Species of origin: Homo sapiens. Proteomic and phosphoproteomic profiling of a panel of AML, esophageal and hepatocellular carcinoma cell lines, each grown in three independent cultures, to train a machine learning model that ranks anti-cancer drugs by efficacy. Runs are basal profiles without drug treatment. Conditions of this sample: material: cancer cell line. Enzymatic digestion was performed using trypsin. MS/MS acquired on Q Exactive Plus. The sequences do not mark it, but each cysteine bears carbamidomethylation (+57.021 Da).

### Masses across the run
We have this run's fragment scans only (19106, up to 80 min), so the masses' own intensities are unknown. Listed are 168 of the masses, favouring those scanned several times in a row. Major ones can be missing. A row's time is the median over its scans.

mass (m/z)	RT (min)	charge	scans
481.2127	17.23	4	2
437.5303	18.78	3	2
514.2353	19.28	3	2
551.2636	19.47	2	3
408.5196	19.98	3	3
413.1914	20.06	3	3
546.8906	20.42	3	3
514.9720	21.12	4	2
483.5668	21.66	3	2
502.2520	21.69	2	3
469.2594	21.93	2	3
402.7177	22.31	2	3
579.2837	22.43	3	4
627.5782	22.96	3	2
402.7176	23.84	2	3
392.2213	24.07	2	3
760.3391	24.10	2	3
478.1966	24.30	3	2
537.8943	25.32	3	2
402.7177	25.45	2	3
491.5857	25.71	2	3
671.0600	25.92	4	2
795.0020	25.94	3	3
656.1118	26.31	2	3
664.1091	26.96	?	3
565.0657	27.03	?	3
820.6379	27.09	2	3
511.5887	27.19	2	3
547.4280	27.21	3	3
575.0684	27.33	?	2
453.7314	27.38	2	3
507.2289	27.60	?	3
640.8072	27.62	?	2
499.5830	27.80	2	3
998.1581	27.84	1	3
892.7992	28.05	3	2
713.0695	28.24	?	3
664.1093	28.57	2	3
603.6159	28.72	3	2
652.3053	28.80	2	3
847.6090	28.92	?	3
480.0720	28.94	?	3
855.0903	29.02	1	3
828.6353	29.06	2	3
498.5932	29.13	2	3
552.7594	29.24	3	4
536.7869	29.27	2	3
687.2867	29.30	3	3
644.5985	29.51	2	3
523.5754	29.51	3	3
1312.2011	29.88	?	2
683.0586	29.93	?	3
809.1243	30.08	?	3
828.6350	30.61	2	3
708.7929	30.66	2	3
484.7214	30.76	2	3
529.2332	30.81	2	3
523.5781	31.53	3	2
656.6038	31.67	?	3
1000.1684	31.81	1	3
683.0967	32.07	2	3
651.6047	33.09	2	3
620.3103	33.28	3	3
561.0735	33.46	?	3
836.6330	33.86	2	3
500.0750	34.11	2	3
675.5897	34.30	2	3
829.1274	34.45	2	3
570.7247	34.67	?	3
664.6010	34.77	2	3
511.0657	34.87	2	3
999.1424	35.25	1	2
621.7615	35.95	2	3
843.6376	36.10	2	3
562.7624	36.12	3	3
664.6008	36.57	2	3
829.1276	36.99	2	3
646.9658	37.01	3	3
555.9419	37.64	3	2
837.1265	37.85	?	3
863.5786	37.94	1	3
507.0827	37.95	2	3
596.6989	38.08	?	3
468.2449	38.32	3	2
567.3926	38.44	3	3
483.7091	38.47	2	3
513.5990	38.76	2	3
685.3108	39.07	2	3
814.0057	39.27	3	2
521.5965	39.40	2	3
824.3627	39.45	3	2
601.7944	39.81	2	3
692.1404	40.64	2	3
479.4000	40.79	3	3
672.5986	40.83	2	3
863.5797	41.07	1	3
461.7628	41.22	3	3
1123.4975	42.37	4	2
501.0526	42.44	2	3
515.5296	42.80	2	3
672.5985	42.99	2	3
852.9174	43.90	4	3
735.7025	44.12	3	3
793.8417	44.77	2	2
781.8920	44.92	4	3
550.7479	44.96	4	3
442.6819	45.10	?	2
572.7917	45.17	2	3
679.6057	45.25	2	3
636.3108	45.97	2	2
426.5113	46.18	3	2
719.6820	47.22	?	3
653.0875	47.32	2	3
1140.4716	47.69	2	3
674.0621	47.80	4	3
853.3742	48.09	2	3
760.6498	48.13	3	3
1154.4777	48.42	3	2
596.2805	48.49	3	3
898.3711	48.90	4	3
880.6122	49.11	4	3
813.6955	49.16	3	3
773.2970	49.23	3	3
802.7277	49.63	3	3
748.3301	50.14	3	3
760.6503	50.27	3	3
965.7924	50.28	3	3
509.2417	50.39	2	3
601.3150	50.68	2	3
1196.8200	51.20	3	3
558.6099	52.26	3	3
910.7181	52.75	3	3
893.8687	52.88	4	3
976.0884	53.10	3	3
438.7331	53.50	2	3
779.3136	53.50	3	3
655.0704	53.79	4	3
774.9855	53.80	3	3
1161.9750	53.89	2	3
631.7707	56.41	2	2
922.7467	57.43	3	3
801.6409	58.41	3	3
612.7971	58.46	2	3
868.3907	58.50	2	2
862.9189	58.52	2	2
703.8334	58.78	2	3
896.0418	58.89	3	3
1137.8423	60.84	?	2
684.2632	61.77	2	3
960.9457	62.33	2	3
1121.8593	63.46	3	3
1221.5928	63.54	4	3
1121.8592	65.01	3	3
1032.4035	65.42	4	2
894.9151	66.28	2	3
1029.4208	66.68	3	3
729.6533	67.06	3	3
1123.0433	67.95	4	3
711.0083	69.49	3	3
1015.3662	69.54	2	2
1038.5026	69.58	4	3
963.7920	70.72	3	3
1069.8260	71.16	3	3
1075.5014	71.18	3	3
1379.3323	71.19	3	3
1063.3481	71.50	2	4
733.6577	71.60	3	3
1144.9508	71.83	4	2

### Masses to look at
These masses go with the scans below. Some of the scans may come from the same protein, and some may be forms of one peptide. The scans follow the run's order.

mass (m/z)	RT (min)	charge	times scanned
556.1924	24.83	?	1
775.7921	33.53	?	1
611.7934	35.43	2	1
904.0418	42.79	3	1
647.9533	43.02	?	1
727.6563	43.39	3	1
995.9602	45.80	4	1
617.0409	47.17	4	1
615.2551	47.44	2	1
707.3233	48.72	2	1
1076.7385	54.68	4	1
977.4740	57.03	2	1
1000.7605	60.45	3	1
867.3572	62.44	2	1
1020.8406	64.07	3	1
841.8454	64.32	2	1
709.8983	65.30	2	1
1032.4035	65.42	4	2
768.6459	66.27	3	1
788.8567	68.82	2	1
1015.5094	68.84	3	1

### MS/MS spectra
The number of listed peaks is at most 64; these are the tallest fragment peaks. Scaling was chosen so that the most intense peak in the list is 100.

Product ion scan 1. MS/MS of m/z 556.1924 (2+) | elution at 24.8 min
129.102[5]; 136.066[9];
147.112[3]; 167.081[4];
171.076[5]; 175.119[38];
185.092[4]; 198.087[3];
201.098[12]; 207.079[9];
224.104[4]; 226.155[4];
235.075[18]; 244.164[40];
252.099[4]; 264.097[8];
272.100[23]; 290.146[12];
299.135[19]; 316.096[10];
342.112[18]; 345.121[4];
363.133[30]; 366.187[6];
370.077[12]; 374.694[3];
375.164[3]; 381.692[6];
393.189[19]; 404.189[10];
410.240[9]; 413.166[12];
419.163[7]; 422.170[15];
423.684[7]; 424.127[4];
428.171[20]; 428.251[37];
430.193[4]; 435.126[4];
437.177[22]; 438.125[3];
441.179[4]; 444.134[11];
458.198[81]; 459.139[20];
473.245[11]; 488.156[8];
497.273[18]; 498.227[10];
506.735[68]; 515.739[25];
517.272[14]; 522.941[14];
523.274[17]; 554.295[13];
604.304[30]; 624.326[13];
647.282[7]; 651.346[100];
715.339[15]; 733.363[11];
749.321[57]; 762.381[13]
Peak annotations: 147.112 y1+, 244.164 y2+, 235.075 b2+, 129.102 y1-H2O+, 226.155 y2-H2O+, 171.076 b2-CH4SO+, 435.126 b4-CH4SO+, 207.079 a2+
Top candidate: SM[Oxidation]S[Phospho]PTST[Phospho]PK, speculative; or SM[Oxidation]S[Phospho]PT[Phospho]STPK, speculative; or SM[Oxidation]S[Phospho]PTS[Phospho]TPK, speculative; or S[Phospho]M[Oxidation]S[Phospho]PTSTPK, speculative
The doubt is over which residue is modified.

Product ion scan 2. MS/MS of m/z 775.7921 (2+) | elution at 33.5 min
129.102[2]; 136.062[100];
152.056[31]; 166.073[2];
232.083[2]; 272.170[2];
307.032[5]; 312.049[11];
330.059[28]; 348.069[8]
Peak annotations: 272.170 y2+
Top candidate: KTS[Phospho]QS[Phospho]EEEEAPR, speculative; or KT[Phospho]SQS[Phospho]EEEEAPR, speculative; or KT[Phospho]S[Phospho]QSEEEEAPR, speculative
The doubt is over which residue is modified.

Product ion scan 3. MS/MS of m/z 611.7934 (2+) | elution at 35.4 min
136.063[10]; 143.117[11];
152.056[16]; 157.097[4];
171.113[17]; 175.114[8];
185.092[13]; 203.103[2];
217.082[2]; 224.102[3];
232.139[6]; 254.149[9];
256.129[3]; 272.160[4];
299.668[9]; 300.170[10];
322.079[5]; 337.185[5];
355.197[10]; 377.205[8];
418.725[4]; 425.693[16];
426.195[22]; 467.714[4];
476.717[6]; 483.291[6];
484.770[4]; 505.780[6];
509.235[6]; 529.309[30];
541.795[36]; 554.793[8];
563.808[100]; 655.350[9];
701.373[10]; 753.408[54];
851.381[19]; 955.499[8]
Peak annotations: 232.139 y2+, 529.309 y5+, 425.693 y8++, 171.113 b2+, 272.160 b3+, 299.668 y6-H3PO4++, 655.350 y7-H3PO4+, 254.149 b3-H2O+, 355.197 b4-H2O+, 143.117 a2+, 256.129 int TPG, 322.079 int PGS[Phospho]
Top candidate: VATTPGS[Phospho]PSLGR, good

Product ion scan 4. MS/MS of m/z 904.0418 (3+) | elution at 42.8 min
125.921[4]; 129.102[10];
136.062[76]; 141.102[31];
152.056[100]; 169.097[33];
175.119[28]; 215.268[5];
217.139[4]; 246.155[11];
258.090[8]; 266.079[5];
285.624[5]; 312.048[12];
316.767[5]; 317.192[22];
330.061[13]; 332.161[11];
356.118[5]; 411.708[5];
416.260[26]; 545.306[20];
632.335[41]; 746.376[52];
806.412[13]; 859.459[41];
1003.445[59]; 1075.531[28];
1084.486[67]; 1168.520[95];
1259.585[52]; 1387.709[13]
Peak annotations: 175.119 y1+, 246.155 y2+, 317.192 y3+, 416.260 y4+, 545.306 y5+, 632.335 y6+, 746.376 y7+, 859.459 y8+, 1075.531 y10+, 1259.585 y12-H3PO4+, 1003.445 y19-H3PO4++, 258.090 b3-H2O+, 141.102 int PA-CO, 169.097 int PA, 332.161 int PAY
Top candidate: GSMPAYSGNNMDKS[Phospho]DSELNSEVAAR, fair; or GSMPAYS[Phospho]GNNMDKSDSELNSEVAAR, speculative; or GSMPAYSGNNMDKSDS[Phospho]ELNSEVAAR, speculative
The doubt is over which residue is modified.

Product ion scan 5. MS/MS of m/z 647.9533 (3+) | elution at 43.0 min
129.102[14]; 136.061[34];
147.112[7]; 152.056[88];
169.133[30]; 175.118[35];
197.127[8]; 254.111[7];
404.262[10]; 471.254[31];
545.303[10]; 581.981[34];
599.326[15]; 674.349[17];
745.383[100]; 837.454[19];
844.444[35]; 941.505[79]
Peak annotations: 175.118 y1+, 545.303 y4+, 674.349 y5+, 745.383 y6+, 844.444 y7+, 941.505 y8+, 471.254 y8++, 254.111 b3-H3PO4+, 169.133 int PV-CO, 197.127 int PV
Top candidate: S[Phospho]PSDSSTASTPVAEQIER, tentative; or SPS[Phospho]DSSTASTPVAEQIER, speculative; or SPSDSS[Phospho]TASTPVAEQIER, speculative; or SPSDS[Phospho]STASTPVAEQIER, speculative
The doubt is over which residue is modified.

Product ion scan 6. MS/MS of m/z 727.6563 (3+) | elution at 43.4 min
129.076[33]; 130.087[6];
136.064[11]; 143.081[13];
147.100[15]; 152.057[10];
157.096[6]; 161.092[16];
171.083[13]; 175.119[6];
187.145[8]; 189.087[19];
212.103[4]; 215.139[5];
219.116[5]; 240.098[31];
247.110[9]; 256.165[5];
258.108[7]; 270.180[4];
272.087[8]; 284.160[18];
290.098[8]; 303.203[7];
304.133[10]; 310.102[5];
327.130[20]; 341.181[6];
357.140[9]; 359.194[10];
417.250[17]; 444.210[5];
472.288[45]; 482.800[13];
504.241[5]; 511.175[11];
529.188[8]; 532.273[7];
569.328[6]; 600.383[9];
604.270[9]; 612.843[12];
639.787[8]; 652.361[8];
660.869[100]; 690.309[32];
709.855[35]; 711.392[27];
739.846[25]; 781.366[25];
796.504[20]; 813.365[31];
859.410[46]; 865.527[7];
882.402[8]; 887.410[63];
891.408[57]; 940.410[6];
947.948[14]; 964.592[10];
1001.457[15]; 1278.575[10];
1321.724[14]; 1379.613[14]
Peak annotations: 303.203 y3+, 417.250 y4+, 532.273 y5+, 887.410 y8+, 444.210 y8++, 1001.457 y9+, 940.410 y17++, 189.087 b2+, 359.194 b4+, 130.087 y1-NH3+, 604.270 y11-H3PO4++, 1278.575 y12-H3PO4+, 639.787 y12-H3PO4++, 1379.613 y13-H3PO4+, 690.309 y13-H3PO4++, 739.846 y14-H3PO4++, 813.365 y15-H3PO4++, 891.408 y17-H3PO4++, 947.948 y18-H3PO4++, 284.160 b3-H2O+, 341.181 b4-H2O+, 161.092 a2+, 270.180 int IGV, 304.133 int GVM[Oxidation]
Top candidate: STIGVM[Oxidation]VTAS[Phospho]HNPEEDNGVK, firm

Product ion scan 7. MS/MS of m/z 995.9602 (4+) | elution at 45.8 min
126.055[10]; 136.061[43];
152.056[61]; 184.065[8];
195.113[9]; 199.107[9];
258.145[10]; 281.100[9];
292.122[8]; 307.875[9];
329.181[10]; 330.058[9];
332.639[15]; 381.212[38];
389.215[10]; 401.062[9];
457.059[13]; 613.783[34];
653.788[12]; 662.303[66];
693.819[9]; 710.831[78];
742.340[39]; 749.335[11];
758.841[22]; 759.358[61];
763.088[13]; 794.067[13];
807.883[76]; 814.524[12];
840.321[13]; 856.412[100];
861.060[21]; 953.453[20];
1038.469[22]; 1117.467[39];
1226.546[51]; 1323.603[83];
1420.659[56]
Peak annotations: 1226.546 y11+, 613.783 y11++, 1323.603 y12+, 662.303 y12++, 1420.659 y13+, 710.831 y13++, 759.358 y14++, 807.883 y15++, 856.412 y16++, 953.453 y18++, 840.321 b8+, 1038.469 b20++, 653.788 y12-NH3++, 742.340 b8-H3PO4+, 1117.467 b11-H2O+, 758.841 b15-NH3++, 195.113 int PP, 199.107 int PT, 389.215 int PPPP
Top candidate: SEATAGRS[Phospho]PPTPTVTLGPDCPPPPPPPPPNNNNNNNSK, speculative; or SEAT[Phospho]AGRSPPTPTVTLGPDCPPPPPPPPPNNNNNNNSK, speculative; or S[Phospho]EATAGRSPPTPTVTLGPDCPPPPPPPPPNNNNNNNSK, speculative
The doubt is over which residue is modified.

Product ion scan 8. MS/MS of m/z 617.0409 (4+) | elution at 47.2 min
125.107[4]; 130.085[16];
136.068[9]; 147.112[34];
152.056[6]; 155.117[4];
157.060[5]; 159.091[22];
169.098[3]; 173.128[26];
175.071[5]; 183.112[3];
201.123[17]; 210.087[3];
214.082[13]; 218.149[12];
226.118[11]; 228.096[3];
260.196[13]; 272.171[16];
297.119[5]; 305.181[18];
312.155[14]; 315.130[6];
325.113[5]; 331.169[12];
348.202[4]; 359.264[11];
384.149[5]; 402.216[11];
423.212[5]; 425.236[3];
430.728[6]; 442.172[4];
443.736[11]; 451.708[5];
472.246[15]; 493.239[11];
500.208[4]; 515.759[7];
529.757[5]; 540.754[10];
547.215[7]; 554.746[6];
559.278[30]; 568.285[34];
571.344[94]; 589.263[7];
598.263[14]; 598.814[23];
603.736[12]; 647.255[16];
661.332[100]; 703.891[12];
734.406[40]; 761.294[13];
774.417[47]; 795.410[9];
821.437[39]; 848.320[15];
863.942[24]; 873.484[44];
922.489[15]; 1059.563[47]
Peak annotations: 147.112 y1+, 218.149 y2+, 305.181 y3+, 493.239 y5+, 661.332 y7+, 331.169 y7++, 774.417 y8+, 873.484 y9+, 1059.563 y10+, 598.814 y11++, 201.123 b2+, 130.085 y1-NH3+, 795.410 y16-H3PO4++, 863.942 y17-H3PO4++, 183.112 b2-H2O+, 173.128 a2+, 157.060 int SS-H2O, 169.098 int PA, 175.071 int SS, 226.118 int PAG, 348.202 int PIH, 423.212 int HWV, 159.091 imm(W)
Top candidate: LSSESHHGGS[Phospho]PIHWVLPAGMSAK, good

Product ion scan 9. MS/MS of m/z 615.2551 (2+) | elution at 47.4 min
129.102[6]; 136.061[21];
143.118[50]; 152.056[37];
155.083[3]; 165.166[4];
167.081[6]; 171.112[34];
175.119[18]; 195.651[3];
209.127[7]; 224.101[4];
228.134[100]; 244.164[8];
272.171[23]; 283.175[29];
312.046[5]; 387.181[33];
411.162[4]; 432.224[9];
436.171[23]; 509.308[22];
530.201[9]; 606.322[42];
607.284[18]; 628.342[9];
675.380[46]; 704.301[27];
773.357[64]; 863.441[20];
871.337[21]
Peak annotations: 244.164 y2+, 411.162 y3+, 607.284 y5+, 871.337 y7+, 436.171 y7++, 530.201 y9++, 171.112 b2+, 228.134 b3+, 129.102 y1-H2O+, 509.308 y5-H3PO4+, 773.357 y7-H3PO4+, 387.181 y7-H3PO4++, 143.118 a2+
Top candidate: AVGMPS[Phospho]PVS[Phospho]PK, firm

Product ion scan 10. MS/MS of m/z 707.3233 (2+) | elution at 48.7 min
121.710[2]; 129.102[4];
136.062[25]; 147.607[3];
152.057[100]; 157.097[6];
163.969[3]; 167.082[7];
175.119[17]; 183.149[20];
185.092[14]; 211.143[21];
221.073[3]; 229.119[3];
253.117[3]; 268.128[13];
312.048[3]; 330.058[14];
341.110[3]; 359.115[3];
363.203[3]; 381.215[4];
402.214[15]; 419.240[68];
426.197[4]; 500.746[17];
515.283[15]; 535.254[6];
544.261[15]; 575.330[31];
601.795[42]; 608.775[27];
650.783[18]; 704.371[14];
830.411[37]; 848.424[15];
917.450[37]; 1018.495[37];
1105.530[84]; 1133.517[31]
Peak annotations: 175.119 y1+, 419.240 y3+, 575.330 y5+, 704.371 y6+, 848.424 y8+, 650.783 y12++, 211.143 b2+, 402.214 y3-NH3+, 830.411 y8-H2O+, 917.450 y9-H3PO4+, 1018.495 y10-H3PO4+, 1105.530 y11-H3PO4+, 601.795 y12-H3PO4++, 381.215 b4-H2O+, 183.149 a2+, 129.102 int GV-CO, 157.097 int GV, 167.082 int PS-H2O, 185.092 int PS
Top candidate: LPSTS[Phospho]GSEGVPFR, fair; or LPSTSGS[Phospho]EGVPFR, speculative
The doubt is over which residue is modified.

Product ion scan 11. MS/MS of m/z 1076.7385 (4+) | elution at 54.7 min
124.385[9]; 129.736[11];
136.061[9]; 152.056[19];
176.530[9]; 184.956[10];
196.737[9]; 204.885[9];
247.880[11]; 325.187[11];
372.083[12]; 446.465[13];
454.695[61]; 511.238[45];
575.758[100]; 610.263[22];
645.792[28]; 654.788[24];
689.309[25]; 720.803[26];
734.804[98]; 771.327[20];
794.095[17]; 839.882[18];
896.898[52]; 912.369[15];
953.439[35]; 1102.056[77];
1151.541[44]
Peak annotations: 771.327 b7+, 454.695 b8++, 511.238 b9++, 575.758 b10++, 654.788 b12++, 734.804 b13++, 839.882 b15++, 896.898 b16++, 953.439 b17++, 912.369 y7-H2O+, 610.263 b11-H2O++, 645.792 b12-H2O++, 325.187 int PLN
Top candidate: DREGPTDHLESACPLNLPLQNNHTAADMYLS[Phospho]PVRS[Phospho]PK, fair; or DREGPTDHLESACPLNLPLQNNHTAADMY[Phospho]LSPVRS[Phospho]PK, speculative; or DREGPTDHLESACPLNLPLQNNHT[Phospho]AADMYLSPVRS[Phospho]PK, speculative
The doubt is over which residue is modified.

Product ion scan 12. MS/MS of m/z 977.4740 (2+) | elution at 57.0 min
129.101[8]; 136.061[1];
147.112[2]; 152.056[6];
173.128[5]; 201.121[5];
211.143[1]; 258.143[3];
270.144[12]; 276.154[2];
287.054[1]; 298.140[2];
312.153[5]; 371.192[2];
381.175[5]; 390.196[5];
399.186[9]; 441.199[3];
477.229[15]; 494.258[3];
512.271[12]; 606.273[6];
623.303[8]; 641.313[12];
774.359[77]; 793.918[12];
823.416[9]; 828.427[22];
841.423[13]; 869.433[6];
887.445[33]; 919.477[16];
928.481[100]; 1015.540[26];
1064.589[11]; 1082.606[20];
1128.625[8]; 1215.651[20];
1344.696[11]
Peak annotations: 147.112 y1+, 276.154 y2+, 390.196 y3+, 477.229 y4+, 606.273 y5+, 774.359 y7+, 887.445 y8+, 1015.540 y9+, 1128.625 y10+, 1215.651 y11+, 1344.696 y12+, 793.918 y14++, 201.121 b2+, 129.101 y1-H2O+, 258.143 y2-H2O+, 869.433 y8-H2O+, 828.427 y15-H3PO4++, 270.144 b3-H3PO4+, 399.186 b4-H3PO4+, 512.271 b5-H3PO4+, 641.313 b6-H3PO4+, 841.423 b8-H3PO4+, 1082.606 b10-H3PO4+, 173.128 a2+, 928.481 prec-H3PO4++, 211.143 int LP, 298.140 int PAE
Top candidate: SLS[Phospho]ELESLKLPAESNEK, firm

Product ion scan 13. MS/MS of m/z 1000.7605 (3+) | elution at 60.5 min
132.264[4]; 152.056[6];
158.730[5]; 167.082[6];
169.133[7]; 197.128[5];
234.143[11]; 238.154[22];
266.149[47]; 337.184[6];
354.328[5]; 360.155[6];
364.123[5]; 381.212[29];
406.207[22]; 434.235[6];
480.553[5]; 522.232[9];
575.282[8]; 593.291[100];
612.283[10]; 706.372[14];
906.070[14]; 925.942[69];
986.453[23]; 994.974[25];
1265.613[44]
Peak annotations: 234.143 y2+, 381.212 y3+, 593.291 y5+, 706.372 y6+, 1265.613 y11+, 925.942 y18++, 575.282 y5-H2O+, 169.133 int PV-CO, 197.128 int PV, 360.155 int PDF, 364.123 int S[Phospho]PV
Top candidate: VSS[Phospho]PVASGMSS[Phospho]PSGGSTVSFSHTLPDFSK, speculative; or VSS[Phospho]PVAS[Phospho]GMSSPSGGSTVSFSHTLPDFSK, speculative; or VS[Phospho]S[Phospho]PVASGMSSPSGGSTVSFSHTLPDFSK, speculative; or VSS[Phospho]PVASGMS[Phospho]SPSGGSTVSFSHTLPDFSK, speculative
The doubt is over which residue is modified.

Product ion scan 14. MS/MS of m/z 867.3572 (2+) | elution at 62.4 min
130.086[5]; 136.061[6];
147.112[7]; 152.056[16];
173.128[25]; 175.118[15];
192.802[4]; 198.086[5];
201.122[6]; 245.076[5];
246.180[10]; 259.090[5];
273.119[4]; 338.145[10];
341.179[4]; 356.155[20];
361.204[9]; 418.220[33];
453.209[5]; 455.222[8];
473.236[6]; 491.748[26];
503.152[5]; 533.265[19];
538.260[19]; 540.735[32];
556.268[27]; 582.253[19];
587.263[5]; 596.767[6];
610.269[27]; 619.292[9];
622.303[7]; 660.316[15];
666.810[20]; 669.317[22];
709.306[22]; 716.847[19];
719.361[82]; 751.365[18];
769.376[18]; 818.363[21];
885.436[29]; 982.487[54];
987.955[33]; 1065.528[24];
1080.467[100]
Peak annotations: 175.118 y1+, 418.220 y3+, 622.303 y5+, 719.361 y6+, 1080.467 y9+, 540.735 y9++, 201.122 b2+, 473.236 b5+, 885.436 y8-H3PO4+, 982.487 y9-H3PO4+, 491.748 y9-H3PO4++, 582.253 y10-H3PO4++, 341.179 b4-H2O+, 455.222 b5-H2O+, 556.268 b6-H3PO4+, 173.128 a2+, 818.363 prec-H3PO4++, 273.119 int GTN
Top candidate: TVGTNT[Phospho]PPS[Phospho]PGFGWR, good; or TVGT[Phospho]NTPPS[Phospho]PGFGWR, speculative
The doubt is over which residue is modified.

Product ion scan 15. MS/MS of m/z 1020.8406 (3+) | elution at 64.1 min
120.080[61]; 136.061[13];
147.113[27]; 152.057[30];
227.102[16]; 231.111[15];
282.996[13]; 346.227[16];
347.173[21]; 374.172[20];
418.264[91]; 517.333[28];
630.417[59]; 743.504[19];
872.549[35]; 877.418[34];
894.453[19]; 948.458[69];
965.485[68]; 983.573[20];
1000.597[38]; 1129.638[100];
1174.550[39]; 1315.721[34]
Peak annotations: 147.113 y1+, 418.264 y4+, 517.333 y5+, 630.417 y6+, 743.504 y7+, 872.549 y8+, 1000.597 y9+, 1129.638 y10+, 1315.721 y12+, 347.173 b3+, 894.453 b8+, 965.485 b9+, 983.573 y9-NH3+, 877.418 b8-NH3+, 948.458 b9-NH3+, 1174.550 b11-NH3+, 227.102 int PE, 374.172 int PEF, 120.080 imm(F)
Top candidate: QFAPIHAEAPEFMEM[Oxidation]SVEQEILVTGIK, tentative; or QFAPIHAEAPEFM[Oxidation]EMSVEQEILVTGIK, speculative
The doubt is over which residue is modified.

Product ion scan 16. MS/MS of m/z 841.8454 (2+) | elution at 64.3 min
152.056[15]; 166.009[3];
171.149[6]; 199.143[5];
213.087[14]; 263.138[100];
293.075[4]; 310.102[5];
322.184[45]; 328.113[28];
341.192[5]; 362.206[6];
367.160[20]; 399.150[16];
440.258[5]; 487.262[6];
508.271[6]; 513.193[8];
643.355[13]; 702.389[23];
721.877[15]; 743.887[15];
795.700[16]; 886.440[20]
Peak annotations: 263.138 y2+, 362.206 y3+, 702.389 y6+, 213.087 b2+, 328.113 b3+, 399.150 b4+, 513.193 b5+, 886.440 y8-H3PO4+, 310.102 b3-H2O+, 341.192 int PSR, 440.258 int PSRV
Top candidate: DPDANWDS[Phospho]PSRVPF, firm

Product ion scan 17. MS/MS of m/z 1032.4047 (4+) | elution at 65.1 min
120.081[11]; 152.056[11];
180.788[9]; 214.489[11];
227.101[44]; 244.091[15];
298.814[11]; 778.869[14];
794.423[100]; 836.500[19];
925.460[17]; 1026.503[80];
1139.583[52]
Peak annotations: 794.423 y7+, 925.460 y8+, 1026.503 y9+, 1139.583 y10+, 244.091 b2+, 227.101 int PE, 120.081 imm(F)
Top candidate: DQCCS[Phospho]GKGDM[Oxidation]SDEDDENEFFDAPEIITMPENLGHK, speculative; or DQCCSGKGDM[Oxidation]S[Phospho]DEDDENEFFDAPEIITMPENLGHK, speculative
The doubt is over which residue is modified.

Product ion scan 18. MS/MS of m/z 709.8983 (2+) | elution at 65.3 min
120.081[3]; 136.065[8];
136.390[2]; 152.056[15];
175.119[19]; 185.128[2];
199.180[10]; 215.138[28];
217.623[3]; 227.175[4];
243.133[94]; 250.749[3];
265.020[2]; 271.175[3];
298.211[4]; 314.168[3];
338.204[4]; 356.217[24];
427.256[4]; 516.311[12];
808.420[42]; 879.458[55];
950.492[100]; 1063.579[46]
Peak annotations: 175.119 y1+, 516.311 y4+, 808.420 y6+, 879.458 y7+, 950.492 y8+, 1063.579 y9+, 243.133 b2+, 356.217 b3+, 271.175 y2-NH3+, 338.204 b3-H2O+, 215.138 a2+, 185.128 int LA, 199.180 int LL-CO, 227.175 int LL, 298.211 int LLA, 427.256 int ELLA
Top candidate: LELLAAYEEVIR, firm

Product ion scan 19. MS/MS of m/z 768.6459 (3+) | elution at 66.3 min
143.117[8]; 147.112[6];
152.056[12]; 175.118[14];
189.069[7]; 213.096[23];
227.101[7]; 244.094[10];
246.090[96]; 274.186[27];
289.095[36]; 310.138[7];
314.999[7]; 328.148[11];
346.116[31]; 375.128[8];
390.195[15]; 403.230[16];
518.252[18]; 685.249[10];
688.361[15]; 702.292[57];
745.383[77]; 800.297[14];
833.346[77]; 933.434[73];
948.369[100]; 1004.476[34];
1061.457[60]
Peak annotations: 175.118 y1+, 274.186 y2+, 403.230 y3+, 518.252 y4+, 246.090 b2+, 702.292 y6-H3PO4+, 833.346 y7-H3PO4+, 948.369 y8-H3PO4+, 1061.457 y9-H3PO4+, 227.101 int PE, 244.094 int NE, 310.138 int PET-H2O, 328.148 int PET
Top candidate: MNVPETMNEVLDMS[Phospho]DDEVR, firm

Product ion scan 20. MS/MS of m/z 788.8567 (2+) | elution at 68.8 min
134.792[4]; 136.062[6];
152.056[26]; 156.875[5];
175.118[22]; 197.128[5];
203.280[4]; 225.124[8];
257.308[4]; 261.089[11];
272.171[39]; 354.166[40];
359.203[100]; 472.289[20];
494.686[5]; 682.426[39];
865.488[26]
Peak annotations: 175.118 y1+, 272.171 y2+, 359.203 y3+, 472.289 y4+, 682.426 y6+, 225.124 b2+, 354.166 b3+, 865.488 y8-H3PO4+, 197.128 a2+, 261.089 int EM
Top candidate: [Gln->pyro-Glu]-QLEMENS[Phospho]PLLSPR, firm

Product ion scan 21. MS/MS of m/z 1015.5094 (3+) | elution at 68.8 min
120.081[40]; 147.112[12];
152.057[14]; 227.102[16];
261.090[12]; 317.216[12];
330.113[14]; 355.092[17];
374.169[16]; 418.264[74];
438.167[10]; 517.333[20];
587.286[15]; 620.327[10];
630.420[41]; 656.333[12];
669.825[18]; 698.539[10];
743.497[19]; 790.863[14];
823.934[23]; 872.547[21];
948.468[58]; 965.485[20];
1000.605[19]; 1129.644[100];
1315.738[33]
Peak annotations: 147.112 y1+, 317.216 y3+, 418.264 y4+, 517.333 y5+, 630.420 y6+, 743.497 y7+, 872.547 y8+, 1000.605 y9+, 1129.644 y10+, 1315.738 y12+, 965.485 b9+, 669.825 b12++, 948.468 b9-NH3+, 587.286 b11-H2O++, 790.863 b14-H2O++, 227.102 int PE, 261.090 int ME, 374.169 int PEF, 120.081 imm(F)
Top candidate: QFAPIHAEAPEFMEMSVEQEILVTGIK, good

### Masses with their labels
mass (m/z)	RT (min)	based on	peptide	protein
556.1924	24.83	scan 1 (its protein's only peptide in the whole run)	SM[Oxidation]S[Phospho]PTST[Phospho]PK (site uncertain)	PCF11 (rests on one peptide)
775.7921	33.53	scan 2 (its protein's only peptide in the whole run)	KTS[Phospho]QS[Phospho]EEEEAPR (only a guess)	MICAL3, if the peptide is right (rests on one peptide)
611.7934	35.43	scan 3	VATTPGS[Phospho]PSLGR	TNS1
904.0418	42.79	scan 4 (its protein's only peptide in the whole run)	GSMPAYSGNNMDKS[Phospho]DSELNSEVAAR (site uncertain)	CYBRD1 (rests on one peptide)
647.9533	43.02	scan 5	S[Phospho]PSDSSTASTPVAEQIER (only a guess)	DBN1, if the peptide is right
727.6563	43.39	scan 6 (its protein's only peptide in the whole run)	STIGVM[Oxidation]VTAS[Phospho]HNPEEDNGVK	PGM3 (rests on one peptide)
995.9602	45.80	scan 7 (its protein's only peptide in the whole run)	SEATAGRS[Phospho]PPTPTVTLGPDCPPPPPPPPPNNNNNNNSK (only a guess)	PEG10, if the peptide is right (rests on one peptide)
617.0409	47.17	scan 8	LSSESHHGGS[Phospho]PIHWVLPAGMSAK	YTHDC1
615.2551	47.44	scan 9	AVGMPS[Phospho]PVS[Phospho]PK	AFF4
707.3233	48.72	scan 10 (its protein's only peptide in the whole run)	LPSTS[Phospho]GSEGVPFR (site uncertain)	EPHA2 (rests on one peptide)
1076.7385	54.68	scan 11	DREGPTDHLESACPLNLPLQNNHTAADMYLS[Phospho]PVRS[Phospho]PK (site uncertain)	RB1
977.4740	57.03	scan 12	SLS[Phospho]ELESLKLPAESNEK	OSBP
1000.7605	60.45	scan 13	VSS[Phospho]PVASGMSS[Phospho]PSGGSTVSFSHTLPDFSK (only a guess)	TNS1, if the peptide is right
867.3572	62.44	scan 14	TVGTNT[Phospho]PPS[Phospho]PGFGWR (site uncertain)	TNS1
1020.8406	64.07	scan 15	QFAPIHAEAPEFMEM[Oxidation]SVEQEILVTGIK (site uncertain)	ATP5F1B
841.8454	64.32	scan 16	DPDANWDS[Phospho]PSRVPF	AFF4
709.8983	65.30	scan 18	LELLAAYEEVIR	DBN1
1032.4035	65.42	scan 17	DQCCS[Phospho]GKGDM[Oxidation]SDEDDENEFFDAPEIITMPENLGHK (only a guess)	OSBP, if the peptide is right
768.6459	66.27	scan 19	MNVPETMNEVLDMS[Phospho]DDEVR	ANK3 (or a close relative)
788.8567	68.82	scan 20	[Gln->pyro-Glu]-QLEMENS[Phospho]PLLSPR	EPB41L5
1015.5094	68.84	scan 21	QFAPIHAEAPEFMEMSVEQEILVTGIK	ATP5F1B

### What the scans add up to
- Scans 3 and 14: 2 peptides of Tensin-1 (TNS1, Q9HBL0). These scans cover residues 1288-1302 and 1367-1378 of its 1839 residues. Scan 13 may belong here too.
- Scans 9 and 16: 2 peptides of AF4/FMR2 family member 4 (AFF4, Q9UHB7). These scans cover residues 215-228 and 1050-1060 of its 1163 residues.